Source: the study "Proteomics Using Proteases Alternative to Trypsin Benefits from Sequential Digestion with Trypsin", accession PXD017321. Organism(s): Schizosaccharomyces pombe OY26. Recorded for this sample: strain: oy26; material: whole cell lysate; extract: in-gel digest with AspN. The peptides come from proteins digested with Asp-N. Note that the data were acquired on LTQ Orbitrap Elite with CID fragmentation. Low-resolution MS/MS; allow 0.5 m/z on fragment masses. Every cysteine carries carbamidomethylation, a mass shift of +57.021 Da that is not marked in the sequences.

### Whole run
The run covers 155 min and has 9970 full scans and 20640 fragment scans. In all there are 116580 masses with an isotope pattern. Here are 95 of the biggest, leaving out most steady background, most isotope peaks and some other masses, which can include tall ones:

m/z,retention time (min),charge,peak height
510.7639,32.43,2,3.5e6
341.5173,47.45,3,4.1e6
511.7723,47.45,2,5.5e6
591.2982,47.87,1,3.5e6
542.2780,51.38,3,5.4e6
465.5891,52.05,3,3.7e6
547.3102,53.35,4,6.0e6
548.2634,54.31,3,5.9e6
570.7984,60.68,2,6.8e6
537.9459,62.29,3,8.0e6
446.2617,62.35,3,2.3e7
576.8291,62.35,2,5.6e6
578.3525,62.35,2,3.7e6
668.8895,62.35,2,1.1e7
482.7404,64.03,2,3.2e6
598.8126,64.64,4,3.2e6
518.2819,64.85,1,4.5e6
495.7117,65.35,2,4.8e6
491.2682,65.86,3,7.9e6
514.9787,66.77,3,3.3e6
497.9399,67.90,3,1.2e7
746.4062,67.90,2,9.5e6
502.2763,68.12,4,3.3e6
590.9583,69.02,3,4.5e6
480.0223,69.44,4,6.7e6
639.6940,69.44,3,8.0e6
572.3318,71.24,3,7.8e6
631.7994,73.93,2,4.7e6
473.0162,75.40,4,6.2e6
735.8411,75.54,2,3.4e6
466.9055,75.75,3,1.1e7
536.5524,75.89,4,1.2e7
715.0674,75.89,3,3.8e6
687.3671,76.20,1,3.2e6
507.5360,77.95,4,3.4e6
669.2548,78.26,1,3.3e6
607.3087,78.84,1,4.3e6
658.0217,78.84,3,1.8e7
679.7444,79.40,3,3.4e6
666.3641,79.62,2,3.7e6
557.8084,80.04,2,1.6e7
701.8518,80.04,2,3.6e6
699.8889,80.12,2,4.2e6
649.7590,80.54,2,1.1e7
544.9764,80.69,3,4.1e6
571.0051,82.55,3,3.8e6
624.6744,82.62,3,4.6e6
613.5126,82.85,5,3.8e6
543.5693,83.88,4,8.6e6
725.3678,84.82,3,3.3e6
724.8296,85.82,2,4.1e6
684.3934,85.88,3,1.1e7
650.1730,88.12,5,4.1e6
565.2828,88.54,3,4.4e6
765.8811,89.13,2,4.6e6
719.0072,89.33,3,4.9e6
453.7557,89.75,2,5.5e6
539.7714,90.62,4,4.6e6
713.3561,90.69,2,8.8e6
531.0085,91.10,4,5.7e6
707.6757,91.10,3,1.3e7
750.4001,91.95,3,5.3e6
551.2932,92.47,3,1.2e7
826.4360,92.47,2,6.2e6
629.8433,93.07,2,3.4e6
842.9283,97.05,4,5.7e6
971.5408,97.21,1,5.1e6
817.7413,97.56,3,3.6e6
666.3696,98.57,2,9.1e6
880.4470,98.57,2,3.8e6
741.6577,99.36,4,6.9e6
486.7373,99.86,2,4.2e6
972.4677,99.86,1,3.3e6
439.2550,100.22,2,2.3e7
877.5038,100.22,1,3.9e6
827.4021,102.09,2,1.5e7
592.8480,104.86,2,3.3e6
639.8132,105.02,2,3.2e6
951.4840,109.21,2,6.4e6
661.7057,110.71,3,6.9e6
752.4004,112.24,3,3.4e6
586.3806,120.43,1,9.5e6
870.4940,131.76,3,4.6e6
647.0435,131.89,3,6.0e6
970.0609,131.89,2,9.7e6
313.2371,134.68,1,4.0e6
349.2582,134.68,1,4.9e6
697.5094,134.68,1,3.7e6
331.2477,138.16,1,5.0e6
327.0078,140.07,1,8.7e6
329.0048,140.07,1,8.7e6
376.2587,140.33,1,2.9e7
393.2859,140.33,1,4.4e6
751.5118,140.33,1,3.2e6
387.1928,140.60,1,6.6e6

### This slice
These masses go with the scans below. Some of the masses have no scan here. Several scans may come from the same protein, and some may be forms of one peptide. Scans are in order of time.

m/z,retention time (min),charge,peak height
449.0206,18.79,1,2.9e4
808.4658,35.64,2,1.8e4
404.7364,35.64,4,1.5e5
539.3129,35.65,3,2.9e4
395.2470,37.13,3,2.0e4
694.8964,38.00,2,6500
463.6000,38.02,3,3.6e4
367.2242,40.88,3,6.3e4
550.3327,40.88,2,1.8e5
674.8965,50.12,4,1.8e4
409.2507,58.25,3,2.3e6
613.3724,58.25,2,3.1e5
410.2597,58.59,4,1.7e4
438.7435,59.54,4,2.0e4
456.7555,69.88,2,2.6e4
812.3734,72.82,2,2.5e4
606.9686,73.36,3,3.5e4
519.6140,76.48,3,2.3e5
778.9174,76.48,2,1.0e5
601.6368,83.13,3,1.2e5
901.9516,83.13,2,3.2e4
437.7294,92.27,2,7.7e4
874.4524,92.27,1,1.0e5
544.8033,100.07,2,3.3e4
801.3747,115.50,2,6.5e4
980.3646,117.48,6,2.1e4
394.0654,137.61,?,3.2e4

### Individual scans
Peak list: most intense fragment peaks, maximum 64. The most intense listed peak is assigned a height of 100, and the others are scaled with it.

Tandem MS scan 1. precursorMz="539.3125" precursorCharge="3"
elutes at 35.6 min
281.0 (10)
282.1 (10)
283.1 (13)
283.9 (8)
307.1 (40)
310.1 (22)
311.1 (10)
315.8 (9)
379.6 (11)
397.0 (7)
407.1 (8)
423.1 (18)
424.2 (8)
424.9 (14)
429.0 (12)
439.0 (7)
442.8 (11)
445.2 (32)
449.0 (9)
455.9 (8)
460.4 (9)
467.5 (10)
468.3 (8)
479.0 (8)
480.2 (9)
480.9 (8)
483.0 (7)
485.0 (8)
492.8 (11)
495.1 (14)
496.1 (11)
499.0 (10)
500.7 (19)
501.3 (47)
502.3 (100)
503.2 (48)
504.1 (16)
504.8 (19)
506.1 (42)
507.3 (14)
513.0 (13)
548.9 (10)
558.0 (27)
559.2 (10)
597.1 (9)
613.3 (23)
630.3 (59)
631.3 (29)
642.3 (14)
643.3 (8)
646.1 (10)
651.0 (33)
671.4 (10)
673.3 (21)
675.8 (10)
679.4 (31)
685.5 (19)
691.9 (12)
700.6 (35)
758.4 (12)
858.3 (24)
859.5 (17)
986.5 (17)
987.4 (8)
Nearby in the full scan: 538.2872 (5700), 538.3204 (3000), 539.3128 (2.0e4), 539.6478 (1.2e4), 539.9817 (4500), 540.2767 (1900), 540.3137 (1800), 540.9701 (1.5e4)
Match: DTVSRVSLKQGAKAR - 99%
Protein: Large ribosomal subunit protein uL22A (rpl1701, O14339) (or a close relative)
Fragment ions: y6 2+ 315.8, y7 2+ 379.6, y4 445.2, y9 2+ 480.2, y14 3+ 501.3, y5 502.3, b10-H2O 2+ 548.9, b10 2+ 558.0, b5 559.2, y6 630.3, y6 iso1 631.3, y12 2+ 651.0, y13 2+ 700.6, y7 758.4, b8 858.3, b8 iso1 859.5, b9 986.5, b9 iso1 987.4

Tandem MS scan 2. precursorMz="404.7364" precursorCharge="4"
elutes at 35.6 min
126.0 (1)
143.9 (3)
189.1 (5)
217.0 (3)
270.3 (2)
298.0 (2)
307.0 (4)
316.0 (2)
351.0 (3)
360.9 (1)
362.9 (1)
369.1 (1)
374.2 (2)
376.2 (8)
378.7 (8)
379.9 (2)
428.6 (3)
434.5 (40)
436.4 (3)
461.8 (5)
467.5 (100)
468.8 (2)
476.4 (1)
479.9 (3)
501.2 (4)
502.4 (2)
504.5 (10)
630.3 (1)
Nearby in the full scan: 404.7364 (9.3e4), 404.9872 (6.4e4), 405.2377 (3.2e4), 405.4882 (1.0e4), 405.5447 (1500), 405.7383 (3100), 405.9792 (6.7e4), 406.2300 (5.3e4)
Match: DTVSRVSLKQGAKAR - 99%
Protein: Large ribosomal subunit protein uL22A (rpl1701, O14339) (or a close relative)
Fragment ions: a2 189.1, b2 217.0, y3 374.2, y12 3+ 434.5, y8 2+ 436.4, y13 3+ 467.5, y9 2+ 479.9, y14 3+ 501.2

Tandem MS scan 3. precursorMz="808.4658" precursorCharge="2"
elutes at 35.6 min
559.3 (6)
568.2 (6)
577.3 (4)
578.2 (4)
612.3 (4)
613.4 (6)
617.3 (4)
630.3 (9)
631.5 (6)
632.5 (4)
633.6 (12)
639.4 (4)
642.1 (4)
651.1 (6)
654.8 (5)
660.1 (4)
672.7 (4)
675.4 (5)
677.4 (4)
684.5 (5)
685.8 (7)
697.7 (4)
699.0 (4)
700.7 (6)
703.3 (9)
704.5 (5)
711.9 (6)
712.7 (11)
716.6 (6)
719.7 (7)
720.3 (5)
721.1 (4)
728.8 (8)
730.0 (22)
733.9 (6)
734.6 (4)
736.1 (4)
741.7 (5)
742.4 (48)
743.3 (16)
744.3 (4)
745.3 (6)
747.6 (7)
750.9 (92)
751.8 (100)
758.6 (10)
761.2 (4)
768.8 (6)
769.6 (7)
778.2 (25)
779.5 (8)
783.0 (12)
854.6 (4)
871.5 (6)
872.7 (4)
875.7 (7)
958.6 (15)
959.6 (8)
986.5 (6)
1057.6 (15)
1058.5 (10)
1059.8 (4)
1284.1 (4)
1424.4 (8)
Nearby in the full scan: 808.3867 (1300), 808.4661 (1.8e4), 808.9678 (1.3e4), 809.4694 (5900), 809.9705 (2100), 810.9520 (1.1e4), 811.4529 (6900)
The same neutral mass as scan 1, in a different charge state and at about the same time. Recurring here: that scan's b5, b9, y6 and y7.
Match: DTVSRVSLKQGAKAR - 99%
Protein: Large ribosomal subunit protein uL22A (rpl1701, O14339) (or a close relative)
Fragment ions: b5 559.3, y6-H2O 612.3, y6 630.3, y14-H2O 2+ 742.4, b7 745.3, y14 2+ 750.9, y7 758.6, y8 871.5, y8 iso1 872.7, y9 958.6, y9 iso1 959.6, b9 986.5, y10 1057.6, y10 iso1 1058.5

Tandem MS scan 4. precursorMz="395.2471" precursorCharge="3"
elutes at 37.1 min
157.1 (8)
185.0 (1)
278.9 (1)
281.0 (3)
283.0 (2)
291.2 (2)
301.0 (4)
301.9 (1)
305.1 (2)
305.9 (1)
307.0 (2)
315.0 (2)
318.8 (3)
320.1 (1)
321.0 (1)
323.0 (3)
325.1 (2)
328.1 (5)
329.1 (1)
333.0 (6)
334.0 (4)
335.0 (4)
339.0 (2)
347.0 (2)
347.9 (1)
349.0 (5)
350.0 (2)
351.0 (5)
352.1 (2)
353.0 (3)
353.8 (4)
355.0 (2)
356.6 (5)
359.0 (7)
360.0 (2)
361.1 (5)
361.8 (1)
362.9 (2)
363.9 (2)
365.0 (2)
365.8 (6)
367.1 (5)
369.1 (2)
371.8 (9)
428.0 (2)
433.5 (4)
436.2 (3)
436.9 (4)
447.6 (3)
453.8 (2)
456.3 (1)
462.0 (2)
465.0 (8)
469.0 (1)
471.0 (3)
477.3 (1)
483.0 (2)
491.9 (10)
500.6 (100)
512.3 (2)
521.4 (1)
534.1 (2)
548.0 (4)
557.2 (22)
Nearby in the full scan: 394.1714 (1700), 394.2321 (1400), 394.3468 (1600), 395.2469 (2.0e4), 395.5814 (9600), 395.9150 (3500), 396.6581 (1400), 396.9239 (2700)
Match: ALKRINRELA - 99%
Protein: Ubiquitin-conjugating enzyme E2 4 (ubc4, P46595)
Fragment ions: y9 3+ 371.8, y8 2+ 500.6, y9 2+ 557.2

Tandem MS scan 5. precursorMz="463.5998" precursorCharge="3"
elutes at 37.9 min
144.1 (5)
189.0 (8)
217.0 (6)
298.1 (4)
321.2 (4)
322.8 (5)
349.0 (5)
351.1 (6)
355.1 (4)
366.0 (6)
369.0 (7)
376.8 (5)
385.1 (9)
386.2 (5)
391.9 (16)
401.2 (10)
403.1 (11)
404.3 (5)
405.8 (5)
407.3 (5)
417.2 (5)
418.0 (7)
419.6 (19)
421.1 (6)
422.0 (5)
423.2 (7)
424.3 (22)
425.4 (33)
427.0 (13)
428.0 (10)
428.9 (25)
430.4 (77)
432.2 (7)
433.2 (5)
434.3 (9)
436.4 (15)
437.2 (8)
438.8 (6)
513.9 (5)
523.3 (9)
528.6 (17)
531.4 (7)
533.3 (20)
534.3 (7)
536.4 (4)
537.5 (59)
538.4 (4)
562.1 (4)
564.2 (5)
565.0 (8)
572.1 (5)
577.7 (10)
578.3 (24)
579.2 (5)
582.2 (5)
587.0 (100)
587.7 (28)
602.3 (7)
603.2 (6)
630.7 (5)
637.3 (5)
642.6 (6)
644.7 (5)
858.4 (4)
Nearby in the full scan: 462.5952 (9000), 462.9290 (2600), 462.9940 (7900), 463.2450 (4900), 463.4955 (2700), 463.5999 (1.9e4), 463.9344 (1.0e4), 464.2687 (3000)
Compared with scan 1, this peptide measures about 227.14 Da lighter. The peaks in common include scan 1's b8. Shifted by that mass, divided by the ion's charge: that scan's y7 to 531.4 (y5 here), y12 2+ to 537.5 (y10 2+ here), y13 2+ to 587.0 (y11 2+ here), y14 3+ to 425.4 (y12 3+ here).
Match: DTVSRVSLKQGAK - 99%
Protein: Large ribosomal subunit protein uL22A (rpl1701, O14339) (or a close relative)
Fragment ions: b2 217.0, y6 2+ 322.8, b4-H2O or y4-H2O 385.1, y11 3+ 391.9, y4 or b4 403.1, y12 3+ 425.4, y10-H2O 2+ 528.6, y5 531.4, y10 2+ 537.5, y11 2+ 587.0, b8 858.4

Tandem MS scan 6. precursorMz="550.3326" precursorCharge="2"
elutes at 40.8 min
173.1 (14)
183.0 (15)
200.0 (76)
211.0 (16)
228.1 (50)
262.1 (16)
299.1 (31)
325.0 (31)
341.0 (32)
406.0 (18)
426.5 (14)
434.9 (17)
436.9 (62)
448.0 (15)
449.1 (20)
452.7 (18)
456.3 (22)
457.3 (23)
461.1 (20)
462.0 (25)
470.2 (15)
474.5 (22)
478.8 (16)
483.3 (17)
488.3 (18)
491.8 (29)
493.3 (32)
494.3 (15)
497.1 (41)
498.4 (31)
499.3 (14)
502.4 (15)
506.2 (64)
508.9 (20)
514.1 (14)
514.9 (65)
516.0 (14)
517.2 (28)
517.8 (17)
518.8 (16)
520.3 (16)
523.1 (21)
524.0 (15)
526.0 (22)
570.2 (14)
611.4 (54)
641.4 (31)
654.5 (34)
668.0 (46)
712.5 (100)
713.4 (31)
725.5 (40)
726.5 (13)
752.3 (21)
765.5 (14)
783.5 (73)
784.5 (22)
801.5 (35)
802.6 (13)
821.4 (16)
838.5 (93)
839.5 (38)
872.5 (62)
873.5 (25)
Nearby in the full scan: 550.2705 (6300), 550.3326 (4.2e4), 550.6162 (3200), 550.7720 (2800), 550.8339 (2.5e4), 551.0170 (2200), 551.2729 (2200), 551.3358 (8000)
Match: NLAARKAITAA - 99%
Protein: Large ribosomal subunit protein uL22A (rpl1701, O14339)
Fragment ions: a2 200.0, b2-NH3 211.0, b2 228.1, y3 262.1, b3 299.1, y9 2+ 436.9, y10 2+ 493.3, b6 654.5, b7 725.5, b7 iso1 726.5, y8 801.5, y8 iso1 802.6, b8 838.5, b8 iso1 839.5, y9 872.5, y9 iso1 873.5

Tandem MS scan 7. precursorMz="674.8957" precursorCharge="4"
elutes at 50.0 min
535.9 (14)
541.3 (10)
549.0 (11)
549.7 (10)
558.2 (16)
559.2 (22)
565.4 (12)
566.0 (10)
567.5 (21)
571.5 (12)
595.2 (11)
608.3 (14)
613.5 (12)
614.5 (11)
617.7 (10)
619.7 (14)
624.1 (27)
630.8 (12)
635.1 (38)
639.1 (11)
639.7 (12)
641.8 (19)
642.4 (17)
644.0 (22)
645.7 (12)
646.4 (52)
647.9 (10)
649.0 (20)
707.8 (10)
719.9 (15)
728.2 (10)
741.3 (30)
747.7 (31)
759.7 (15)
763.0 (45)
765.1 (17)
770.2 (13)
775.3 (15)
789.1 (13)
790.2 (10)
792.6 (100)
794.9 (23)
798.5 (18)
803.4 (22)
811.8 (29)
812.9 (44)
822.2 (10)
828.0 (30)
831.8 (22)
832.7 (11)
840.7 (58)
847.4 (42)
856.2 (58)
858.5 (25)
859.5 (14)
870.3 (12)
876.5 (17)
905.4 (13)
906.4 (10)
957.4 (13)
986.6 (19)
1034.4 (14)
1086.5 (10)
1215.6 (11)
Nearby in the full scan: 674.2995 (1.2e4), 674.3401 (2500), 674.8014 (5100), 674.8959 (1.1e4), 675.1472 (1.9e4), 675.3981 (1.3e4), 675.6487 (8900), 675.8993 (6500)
Relative to scan 1, the neutral mass is about 1080.64 Da heavier. Recurring here: scan 1's b5, b8 and b9. Moved by the same mass, divided by the ion's charge: that scan's y6 2+ to 856.2 (y17 2+ here).
Match: DTVSRVSLKQGAKARNLAARKAITAA - 90%
Protein: Large ribosomal subunit protein uL22A (rpl1701, O14339)
Fragment ions: b5-H2O 541.3, b5 559.2, b23 3+ 812.9, y17 2+ 856.2, b8 858.5, b8 iso1 859.5, b9 986.6

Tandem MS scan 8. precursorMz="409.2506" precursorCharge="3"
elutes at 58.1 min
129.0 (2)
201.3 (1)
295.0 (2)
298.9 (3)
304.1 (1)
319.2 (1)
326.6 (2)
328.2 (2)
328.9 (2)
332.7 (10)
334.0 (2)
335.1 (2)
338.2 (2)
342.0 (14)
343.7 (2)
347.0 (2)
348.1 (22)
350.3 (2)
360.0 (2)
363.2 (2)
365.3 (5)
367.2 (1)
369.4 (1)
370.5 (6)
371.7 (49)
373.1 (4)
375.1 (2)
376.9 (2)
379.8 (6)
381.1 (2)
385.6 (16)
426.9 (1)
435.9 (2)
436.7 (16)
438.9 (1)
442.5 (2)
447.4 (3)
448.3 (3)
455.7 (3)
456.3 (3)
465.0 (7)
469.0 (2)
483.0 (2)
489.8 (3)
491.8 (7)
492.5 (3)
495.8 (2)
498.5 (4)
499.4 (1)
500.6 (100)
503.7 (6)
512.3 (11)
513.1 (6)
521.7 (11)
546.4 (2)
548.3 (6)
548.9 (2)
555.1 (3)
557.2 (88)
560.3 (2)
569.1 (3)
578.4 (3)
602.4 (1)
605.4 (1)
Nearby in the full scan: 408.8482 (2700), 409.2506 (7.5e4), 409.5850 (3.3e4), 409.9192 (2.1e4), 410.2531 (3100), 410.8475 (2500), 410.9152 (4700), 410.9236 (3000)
Relative to scan 4, this peptide measures about 42.01 Da heavier. Shared peaks include scan 4's y8 2+, y9 2+ and y9 3+.
Match: [Acetyl]-ALKRINRELA - 99%
Protein: Ubiquitin-conjugating enzyme E2 4 (ubc4, P46595)
Fragment ions: b8 3+ 342.0, y9 3+ 371.7, y7 2+ 436.7, y8 2+ 500.6, b8 2+ 512.3, y9 2+ 557.2

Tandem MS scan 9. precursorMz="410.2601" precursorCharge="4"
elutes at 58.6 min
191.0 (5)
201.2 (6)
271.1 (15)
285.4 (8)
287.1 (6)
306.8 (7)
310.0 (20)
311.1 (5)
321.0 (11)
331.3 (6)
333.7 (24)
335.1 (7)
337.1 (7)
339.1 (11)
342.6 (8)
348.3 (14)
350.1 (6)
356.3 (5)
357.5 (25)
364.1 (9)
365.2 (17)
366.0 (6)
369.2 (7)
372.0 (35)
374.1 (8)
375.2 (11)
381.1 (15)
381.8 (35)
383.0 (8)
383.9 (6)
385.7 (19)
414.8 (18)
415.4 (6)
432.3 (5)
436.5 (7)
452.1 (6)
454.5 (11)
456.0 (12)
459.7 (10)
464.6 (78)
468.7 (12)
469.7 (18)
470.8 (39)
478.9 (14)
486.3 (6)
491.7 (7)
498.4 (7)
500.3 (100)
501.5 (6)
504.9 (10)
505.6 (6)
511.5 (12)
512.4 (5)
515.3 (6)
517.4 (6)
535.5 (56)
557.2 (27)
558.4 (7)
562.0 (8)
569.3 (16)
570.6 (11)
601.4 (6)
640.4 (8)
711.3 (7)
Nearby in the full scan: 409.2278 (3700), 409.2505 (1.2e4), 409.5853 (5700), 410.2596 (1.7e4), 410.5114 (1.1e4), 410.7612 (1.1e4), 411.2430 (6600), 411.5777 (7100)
Match: no peptide assigned

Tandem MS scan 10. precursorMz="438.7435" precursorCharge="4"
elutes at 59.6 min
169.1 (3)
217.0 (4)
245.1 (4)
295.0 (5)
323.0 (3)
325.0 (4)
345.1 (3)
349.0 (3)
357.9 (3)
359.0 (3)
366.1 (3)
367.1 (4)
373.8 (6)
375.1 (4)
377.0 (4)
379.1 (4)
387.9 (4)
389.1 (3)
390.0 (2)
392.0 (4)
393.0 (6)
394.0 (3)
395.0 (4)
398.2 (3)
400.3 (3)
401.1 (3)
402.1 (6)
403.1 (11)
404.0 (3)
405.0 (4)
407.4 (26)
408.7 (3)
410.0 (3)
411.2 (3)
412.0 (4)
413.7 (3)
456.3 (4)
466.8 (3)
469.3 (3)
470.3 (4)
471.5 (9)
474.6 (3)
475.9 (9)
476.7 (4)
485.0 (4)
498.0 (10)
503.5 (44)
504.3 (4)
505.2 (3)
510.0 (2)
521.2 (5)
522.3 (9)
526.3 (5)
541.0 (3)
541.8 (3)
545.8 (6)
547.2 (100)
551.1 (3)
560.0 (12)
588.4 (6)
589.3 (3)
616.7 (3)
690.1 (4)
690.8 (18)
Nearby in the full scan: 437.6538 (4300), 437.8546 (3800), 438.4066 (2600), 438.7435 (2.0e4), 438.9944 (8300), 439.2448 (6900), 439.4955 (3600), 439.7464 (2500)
Match: not identified

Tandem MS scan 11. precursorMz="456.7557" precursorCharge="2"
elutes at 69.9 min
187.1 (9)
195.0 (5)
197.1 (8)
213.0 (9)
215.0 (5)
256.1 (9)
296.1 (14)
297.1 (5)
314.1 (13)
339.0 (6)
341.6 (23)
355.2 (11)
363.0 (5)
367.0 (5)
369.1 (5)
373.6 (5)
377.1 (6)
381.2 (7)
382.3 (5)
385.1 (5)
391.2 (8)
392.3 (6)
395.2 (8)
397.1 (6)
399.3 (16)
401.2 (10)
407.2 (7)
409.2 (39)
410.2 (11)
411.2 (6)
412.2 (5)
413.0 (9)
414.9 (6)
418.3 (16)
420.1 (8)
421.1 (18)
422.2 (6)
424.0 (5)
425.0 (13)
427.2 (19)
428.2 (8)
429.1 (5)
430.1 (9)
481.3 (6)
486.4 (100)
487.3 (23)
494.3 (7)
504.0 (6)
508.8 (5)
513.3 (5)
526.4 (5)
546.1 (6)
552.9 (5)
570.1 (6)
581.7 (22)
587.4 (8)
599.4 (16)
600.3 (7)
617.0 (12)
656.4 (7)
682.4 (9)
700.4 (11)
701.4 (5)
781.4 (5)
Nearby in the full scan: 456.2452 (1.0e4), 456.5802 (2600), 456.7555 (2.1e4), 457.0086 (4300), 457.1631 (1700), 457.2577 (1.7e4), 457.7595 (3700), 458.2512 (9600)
Match: DPTLPEKI - 99%
Protein: Elongator complex protein 1 (elp1, O59704)
Fragment ions: b2-H2O 195.0, b2 213.0, b3-H2O 296.1, b3 314.1, y7 2+ or a4 399.3, b4-H2O 409.2, b4-H2O iso1 410.2, b4 427.2, y4 486.4, y4 iso1 487.3, y5 599.4, y5 iso1 600.3, y6-H2O 682.4, y6 700.4, y6 iso1 701.4, b7 781.4

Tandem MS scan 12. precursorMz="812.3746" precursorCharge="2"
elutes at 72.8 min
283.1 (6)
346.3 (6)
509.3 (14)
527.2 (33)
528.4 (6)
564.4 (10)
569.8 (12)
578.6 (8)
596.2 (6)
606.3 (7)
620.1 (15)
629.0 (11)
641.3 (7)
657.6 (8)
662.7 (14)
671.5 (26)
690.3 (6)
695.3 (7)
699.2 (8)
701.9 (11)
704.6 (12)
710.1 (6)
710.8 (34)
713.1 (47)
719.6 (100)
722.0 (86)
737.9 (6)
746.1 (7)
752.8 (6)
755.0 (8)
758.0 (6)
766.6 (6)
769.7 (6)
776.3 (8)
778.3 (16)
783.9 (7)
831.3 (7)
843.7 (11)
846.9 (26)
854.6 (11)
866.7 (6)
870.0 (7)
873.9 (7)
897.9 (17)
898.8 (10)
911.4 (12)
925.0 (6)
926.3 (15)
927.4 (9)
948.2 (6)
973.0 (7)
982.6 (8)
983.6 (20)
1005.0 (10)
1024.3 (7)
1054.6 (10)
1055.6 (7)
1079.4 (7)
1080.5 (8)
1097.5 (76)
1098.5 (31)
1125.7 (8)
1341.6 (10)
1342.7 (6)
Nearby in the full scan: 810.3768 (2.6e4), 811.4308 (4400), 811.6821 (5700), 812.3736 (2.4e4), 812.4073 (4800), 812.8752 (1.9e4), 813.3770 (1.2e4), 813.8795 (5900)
Match: DAPNTAQRENPFTY - 99%
Protein: Serine/threonine-protein kinase srk1 (srk1, O94547)
Fragment ions: y2 283.1, y4-H2O 509.3, y4 527.2, y4 iso1 528.4, y5 641.3, y12 2+ 719.6, b13 2+ 722.0, y13 2+ 755.0, b8 854.6, y7 926.3, y7 iso1 927.4, b9 983.6, y8 1054.6, y8 iso1 1055.6, b10-H2O 1079.4, b10-NH3 1080.5, b10 1097.5, b10 iso1 1098.5, y9 1125.7, b12 1341.6, b12 iso1 1342.7

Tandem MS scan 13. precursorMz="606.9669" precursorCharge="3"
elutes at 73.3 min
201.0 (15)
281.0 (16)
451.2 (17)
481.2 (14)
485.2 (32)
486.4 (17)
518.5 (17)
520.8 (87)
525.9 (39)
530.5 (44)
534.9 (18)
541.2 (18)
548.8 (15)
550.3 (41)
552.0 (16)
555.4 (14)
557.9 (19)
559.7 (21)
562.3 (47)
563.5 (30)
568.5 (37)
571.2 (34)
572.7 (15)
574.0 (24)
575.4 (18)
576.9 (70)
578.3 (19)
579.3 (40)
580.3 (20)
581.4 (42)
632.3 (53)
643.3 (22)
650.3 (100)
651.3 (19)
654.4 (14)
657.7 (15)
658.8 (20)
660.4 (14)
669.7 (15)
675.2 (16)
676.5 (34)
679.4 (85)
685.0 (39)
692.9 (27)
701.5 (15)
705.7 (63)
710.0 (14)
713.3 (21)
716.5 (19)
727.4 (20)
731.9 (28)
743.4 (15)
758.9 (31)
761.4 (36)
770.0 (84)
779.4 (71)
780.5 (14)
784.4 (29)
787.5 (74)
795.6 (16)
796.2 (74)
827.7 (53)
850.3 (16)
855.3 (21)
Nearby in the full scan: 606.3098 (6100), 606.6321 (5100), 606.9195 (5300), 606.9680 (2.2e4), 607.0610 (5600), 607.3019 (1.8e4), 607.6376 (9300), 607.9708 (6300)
Match: DLLKNAEANAEAKGLDM[Oxidation] - 99%
Protein: Large ribosomal subunit protein uL22A (rpl1701, O14339) (or a close relative)
Fragment ions: y2 281.0, y4 451.2, b9 2+ 485.2, y10 2+ 518.5, b10 2+ 520.8, y5 579.3, y5 iso1 580.3, y6 650.3, y6 iso1 651.3, b13 2+ 685.0, b14 2+ 713.3, b15 2+ 770.0, y7 779.4, y7 iso1 780.5, b7 784.4, y15 2+ 796.2, b16 2+ 827.7, y8 850.3, b8 855.3

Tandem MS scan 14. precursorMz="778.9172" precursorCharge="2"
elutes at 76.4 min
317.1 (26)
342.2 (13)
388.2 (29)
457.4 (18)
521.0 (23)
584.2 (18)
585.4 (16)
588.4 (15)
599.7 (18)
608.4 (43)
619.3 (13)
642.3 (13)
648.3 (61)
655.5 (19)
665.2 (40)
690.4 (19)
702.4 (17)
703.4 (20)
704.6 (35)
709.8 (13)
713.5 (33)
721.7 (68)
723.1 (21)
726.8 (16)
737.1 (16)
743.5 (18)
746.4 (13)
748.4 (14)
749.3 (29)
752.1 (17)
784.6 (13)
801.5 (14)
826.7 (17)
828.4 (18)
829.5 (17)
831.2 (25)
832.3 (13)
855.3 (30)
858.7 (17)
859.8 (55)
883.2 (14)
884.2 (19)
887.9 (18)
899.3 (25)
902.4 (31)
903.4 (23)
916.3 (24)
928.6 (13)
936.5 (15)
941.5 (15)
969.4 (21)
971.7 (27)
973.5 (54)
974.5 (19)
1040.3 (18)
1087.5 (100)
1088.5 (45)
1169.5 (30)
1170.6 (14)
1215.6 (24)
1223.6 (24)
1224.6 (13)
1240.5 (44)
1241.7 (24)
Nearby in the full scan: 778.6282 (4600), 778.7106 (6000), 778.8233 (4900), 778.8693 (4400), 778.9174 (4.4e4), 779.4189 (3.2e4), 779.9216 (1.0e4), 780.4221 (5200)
Relative to scan 13, this peptide measures about 262.06 Da lighter. The peaks in common include that scan's b8 and b14 2+. Moved by the same mass, divided by the ion's charge: that scan's y5 to 317.1 (y3 here), y6 to 388.2 (y4 here), y15 2+ to 665.2 (y13 2+ here).
Match: DLLKNAEANAEAKGL - 99%
Protein: Large ribosomal subunit protein uL22A (rpl1701, O14339) (or a close relative)
Fragment ions: y3 317.1, b3 342.2, y4 388.2, b5 584.2, y12 2+ 608.4, y13 2+ 665.2, y7 702.4, b14 2+ 713.5, y14 2+ 721.7, b8 855.3, y9 902.4, a9 941.5, b9 969.4, y10 973.5, y10 iso1 974.5, y11 1087.5, y11 iso1 1088.5, b11 1169.5, b11 iso1 1170.6, y12 1215.6, b12-NH3 1223.6, b12-NH3 iso1 1224.6, b12 1240.5, b12 iso1 1241.7

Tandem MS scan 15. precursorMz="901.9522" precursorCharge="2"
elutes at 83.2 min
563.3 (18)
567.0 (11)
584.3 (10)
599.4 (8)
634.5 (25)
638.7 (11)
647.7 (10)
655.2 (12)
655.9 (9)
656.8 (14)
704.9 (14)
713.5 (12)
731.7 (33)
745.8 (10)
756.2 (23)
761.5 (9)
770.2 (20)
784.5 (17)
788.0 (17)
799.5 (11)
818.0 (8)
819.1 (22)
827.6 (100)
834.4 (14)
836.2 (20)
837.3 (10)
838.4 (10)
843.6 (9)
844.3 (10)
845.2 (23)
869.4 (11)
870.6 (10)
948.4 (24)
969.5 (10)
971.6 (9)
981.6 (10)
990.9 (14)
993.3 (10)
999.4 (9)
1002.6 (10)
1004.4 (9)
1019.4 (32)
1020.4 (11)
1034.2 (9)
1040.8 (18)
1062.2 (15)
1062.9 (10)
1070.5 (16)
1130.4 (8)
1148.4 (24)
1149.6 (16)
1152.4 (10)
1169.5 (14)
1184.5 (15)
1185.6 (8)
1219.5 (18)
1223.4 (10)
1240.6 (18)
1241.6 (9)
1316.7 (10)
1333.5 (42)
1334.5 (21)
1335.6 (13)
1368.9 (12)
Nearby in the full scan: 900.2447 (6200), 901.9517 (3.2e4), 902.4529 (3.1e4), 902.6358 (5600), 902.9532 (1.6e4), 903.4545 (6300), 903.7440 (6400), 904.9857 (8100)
Against scan 13, the neutral mass is about 15.99 Da lighter. The peaks in common include scan 13's b7 and b16 2+. Shifted by that mass, divided by the ion's charge: that scan's y5 to 563.3, y6 to 634.5, y8 to 834.4, y15 2+ to 788.0.
Match: DLLKNAEANAEAKGLDM - 99%
Protein: Large ribosomal subunit protein uL22A (rpl1701, O14339) (or a close relative)
Fragment ions: y5 563.3, b5 584.3, y6 634.5, b6 655.2, y14 2+ 731.7, b7 784.5, y15 2+ 788.0, b16 2+ 827.6, y8 834.4, y9 948.4, b9 969.5, y10 1019.4, y10 iso1 1020.4, y11 1148.4, y11 iso1 1149.6, b11-NH3 1152.4, b11 1169.5, y12 1219.5, b12 1240.6, b12 iso1 1241.6, y13 1333.5, y13 iso1 1334.5

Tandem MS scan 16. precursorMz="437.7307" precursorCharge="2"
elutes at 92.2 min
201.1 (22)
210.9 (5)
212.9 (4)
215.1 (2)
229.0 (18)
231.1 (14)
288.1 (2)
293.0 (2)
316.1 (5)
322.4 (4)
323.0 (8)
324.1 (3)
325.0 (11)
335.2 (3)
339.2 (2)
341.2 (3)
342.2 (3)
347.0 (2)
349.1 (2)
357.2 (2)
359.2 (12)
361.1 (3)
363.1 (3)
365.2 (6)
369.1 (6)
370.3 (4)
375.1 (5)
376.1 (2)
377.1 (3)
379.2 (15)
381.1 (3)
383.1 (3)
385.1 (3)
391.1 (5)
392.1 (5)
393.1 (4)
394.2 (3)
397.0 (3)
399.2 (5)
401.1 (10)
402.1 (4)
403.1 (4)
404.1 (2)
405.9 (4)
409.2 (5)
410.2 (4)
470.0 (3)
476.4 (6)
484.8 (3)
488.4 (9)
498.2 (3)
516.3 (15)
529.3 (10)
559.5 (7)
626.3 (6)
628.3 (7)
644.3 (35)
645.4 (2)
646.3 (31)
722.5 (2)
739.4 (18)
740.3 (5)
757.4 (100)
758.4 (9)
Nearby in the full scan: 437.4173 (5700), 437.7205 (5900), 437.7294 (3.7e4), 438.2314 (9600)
Match: DLSAEQLV - 99%
Protein: Small ribosomal subunit protein uS19A (rps1501, O94715) (or a close relative)
Fragment ions: a2 201.1, b2 229.0, y2 231.1, a3 288.1, b3 316.1, y3-H2O 341.2, y3 359.2, y4 488.4, b5 516.3, b6-H2O 626.3, y6-H2O 628.3, b6 644.3, b6 iso1 645.4, y6 646.3, b7-H2O 739.4, b7 757.4, b7 iso1 758.4

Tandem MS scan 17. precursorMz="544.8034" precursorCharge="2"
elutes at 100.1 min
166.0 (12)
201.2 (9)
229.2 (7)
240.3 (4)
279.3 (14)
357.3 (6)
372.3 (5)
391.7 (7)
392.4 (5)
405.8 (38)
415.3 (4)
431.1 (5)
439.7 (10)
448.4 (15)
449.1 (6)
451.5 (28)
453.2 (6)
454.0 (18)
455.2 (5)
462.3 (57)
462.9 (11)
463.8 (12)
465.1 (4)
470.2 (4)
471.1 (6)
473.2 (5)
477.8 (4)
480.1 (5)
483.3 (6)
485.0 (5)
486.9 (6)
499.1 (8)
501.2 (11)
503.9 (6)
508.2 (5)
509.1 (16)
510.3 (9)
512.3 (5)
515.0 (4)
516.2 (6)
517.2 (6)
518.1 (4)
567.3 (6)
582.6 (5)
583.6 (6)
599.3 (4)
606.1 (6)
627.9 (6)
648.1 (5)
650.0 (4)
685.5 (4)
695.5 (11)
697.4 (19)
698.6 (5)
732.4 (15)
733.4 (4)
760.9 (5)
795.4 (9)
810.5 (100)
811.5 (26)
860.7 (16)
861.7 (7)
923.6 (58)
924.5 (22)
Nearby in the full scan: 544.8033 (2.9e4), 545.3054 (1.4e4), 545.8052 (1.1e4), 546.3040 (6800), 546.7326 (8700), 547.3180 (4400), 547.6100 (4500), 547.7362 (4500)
Match: DIKPENLLF - 85%; alternatively DLKPENILF - 15%
Mass alone cannot separate the I and L versions.
Protein: Serine/threonine-protein kinase srk1 (srk1, O94547) (or a close relative)
Fragment ions (top candidate): y1 166.0, a2 201.2, b2 229.2, y2 279.3, b3 357.3, y3 392.4, b7 2+ 405.8, b8 2+ 462.3, b6 697.4, b6 iso1 698.6, y6 732.4, y6 iso1 733.4, b7 810.5, b7 iso1 811.5, y7 860.7, y7 iso1 861.7, b8 923.6, b8 iso1 924.5

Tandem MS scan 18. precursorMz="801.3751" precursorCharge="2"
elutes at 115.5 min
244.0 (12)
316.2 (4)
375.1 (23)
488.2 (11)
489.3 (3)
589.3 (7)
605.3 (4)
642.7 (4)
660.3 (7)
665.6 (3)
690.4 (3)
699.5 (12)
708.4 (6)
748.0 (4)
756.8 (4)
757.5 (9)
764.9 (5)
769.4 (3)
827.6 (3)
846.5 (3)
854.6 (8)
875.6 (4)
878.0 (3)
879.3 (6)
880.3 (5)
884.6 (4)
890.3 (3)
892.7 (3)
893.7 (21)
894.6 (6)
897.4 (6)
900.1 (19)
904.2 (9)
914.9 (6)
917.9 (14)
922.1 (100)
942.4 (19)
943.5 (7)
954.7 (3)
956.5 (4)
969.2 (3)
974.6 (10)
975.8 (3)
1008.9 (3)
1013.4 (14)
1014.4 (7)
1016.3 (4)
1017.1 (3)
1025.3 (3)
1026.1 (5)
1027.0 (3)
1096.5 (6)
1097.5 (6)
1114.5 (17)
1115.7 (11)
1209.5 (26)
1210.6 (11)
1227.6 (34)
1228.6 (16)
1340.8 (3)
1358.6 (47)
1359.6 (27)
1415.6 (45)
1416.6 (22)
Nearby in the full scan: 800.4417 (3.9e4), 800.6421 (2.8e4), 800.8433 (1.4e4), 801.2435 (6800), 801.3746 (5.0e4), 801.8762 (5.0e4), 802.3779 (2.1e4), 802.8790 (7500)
Match: DDLFHWQATIMGPA - 99%
Protein: Ubiquitin-conjugating enzyme E2 4 (ubc4, P46595)
Fragment ions: y3 244.0, a3 316.2, y4 375.1, y5 488.2, y5 iso1 489.3, y6 589.3, y7 660.3, b7 942.4, b7 iso1 943.5, y9-H2O 956.5, y9 974.6, y9 iso1 975.8, b8 1013.4, b8 iso1 1014.4, b9-H2O 1096.5, b9 1114.5, b10-H2O 1209.5, b10 1227.6, b10 iso1 1228.6, b11 1358.6, b11 iso1 1359.6, b12 1415.6, b12 iso1 1416.6

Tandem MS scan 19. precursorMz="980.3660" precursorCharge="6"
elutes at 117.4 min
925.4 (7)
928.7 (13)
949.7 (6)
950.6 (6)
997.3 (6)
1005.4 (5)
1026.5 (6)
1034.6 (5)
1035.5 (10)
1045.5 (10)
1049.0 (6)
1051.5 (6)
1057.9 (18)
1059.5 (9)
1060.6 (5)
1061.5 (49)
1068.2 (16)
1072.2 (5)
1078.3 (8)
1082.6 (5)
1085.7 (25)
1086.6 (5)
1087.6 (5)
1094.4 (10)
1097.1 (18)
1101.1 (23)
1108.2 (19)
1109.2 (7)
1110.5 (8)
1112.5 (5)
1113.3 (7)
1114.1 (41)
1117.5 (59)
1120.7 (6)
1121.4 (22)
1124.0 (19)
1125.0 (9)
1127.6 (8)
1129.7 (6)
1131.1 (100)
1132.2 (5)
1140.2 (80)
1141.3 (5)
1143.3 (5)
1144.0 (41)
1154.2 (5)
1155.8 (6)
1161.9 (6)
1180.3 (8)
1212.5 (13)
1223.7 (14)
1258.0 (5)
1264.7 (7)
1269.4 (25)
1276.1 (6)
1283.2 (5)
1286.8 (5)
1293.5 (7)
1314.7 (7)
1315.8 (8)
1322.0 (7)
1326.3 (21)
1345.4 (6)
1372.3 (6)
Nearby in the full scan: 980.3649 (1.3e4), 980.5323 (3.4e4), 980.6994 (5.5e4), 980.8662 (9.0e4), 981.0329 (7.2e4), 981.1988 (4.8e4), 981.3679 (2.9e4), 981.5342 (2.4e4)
Match: unknown

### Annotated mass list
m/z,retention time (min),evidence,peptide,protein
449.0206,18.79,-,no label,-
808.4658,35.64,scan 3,DTVSRVSLKQGAKAR,rpl1701 (or a close relative)
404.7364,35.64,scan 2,DTVSRVSLKQGAKAR,rpl1701 (or a close relative)
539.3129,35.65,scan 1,DTVSRVSLKQGAKAR,rpl1701 (or a close relative)
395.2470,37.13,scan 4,ALKRINRELA,ubc4
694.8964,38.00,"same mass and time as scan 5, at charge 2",DTVSRVSLKQGAK,rpl1701 (or a close relative)
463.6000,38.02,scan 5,DTVSRVSLKQGAK,rpl1701 (or a close relative)
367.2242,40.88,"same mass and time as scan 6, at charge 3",NLAARKAITAA,rpl1701
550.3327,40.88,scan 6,NLAARKAITAA,rpl1701
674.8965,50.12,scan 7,DTVSRVSLKQGAKARNLAARKAITAA,rpl1701
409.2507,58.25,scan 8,[Acetyl]-ALKRINRELA,ubc4
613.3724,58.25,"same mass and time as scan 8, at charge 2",[Acetyl]-ALKRINRELA,ubc4
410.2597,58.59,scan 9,no label,-
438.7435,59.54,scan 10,no label,-
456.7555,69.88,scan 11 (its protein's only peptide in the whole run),DPTLPEKI,elp1 (rests on one peptide)
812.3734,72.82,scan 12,DAPNTAQRENPFTY,srk1
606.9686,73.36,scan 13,DLLKNAEANAEAKGLDM[Oxidation],rpl1701 (or a close relative)
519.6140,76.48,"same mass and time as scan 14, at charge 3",DLLKNAEANAEAKGL,rpl1701 (or a close relative)
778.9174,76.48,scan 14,DLLKNAEANAEAKGL,rpl1701 (or a close relative)
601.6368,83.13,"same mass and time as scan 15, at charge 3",DLLKNAEANAEAKGLDM,rpl1701 (or a close relative)
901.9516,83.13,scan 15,DLLKNAEANAEAKGLDM,rpl1701 (or a close relative)
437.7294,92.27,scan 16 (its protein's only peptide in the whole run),DLSAEQLV,rps1501 (or a close relative) (rests on one peptide)
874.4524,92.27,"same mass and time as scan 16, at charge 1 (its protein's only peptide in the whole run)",DLSAEQLV,rps1501 (or a close relative) (rests on one peptide)
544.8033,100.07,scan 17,DIKPENLLF,srk1 (or a close relative)
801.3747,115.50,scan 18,DDLFHWQATIMGPA,ubc4
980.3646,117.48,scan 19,no label,-
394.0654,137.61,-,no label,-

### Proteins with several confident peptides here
- Scans 1, 2, 3, 5, 6, 7, 13, 14 and 15: 6 peptides of Large ribosomal subunit protein uL22A (rpl1701, O14339). These scans cover residues 93-109 and 162-187 of its 187 residues. 4 of the peptides could also come from a close relative.
- Scans 4, 8 and 18: 2 peptides of Ubiquitin-conjugating enzyme E2 4 (ubc4, P46595). These scans cover residues 2-11 and 28-41 of its 147 residues.
- Scans 12 and 17: 2 peptides of Serine/threonine-protein kinase srk1 (srk1, O94547). These scans cover residues 257-265 and 433-446 of its 580 residues. 1 of the peptides could also come from a close relative.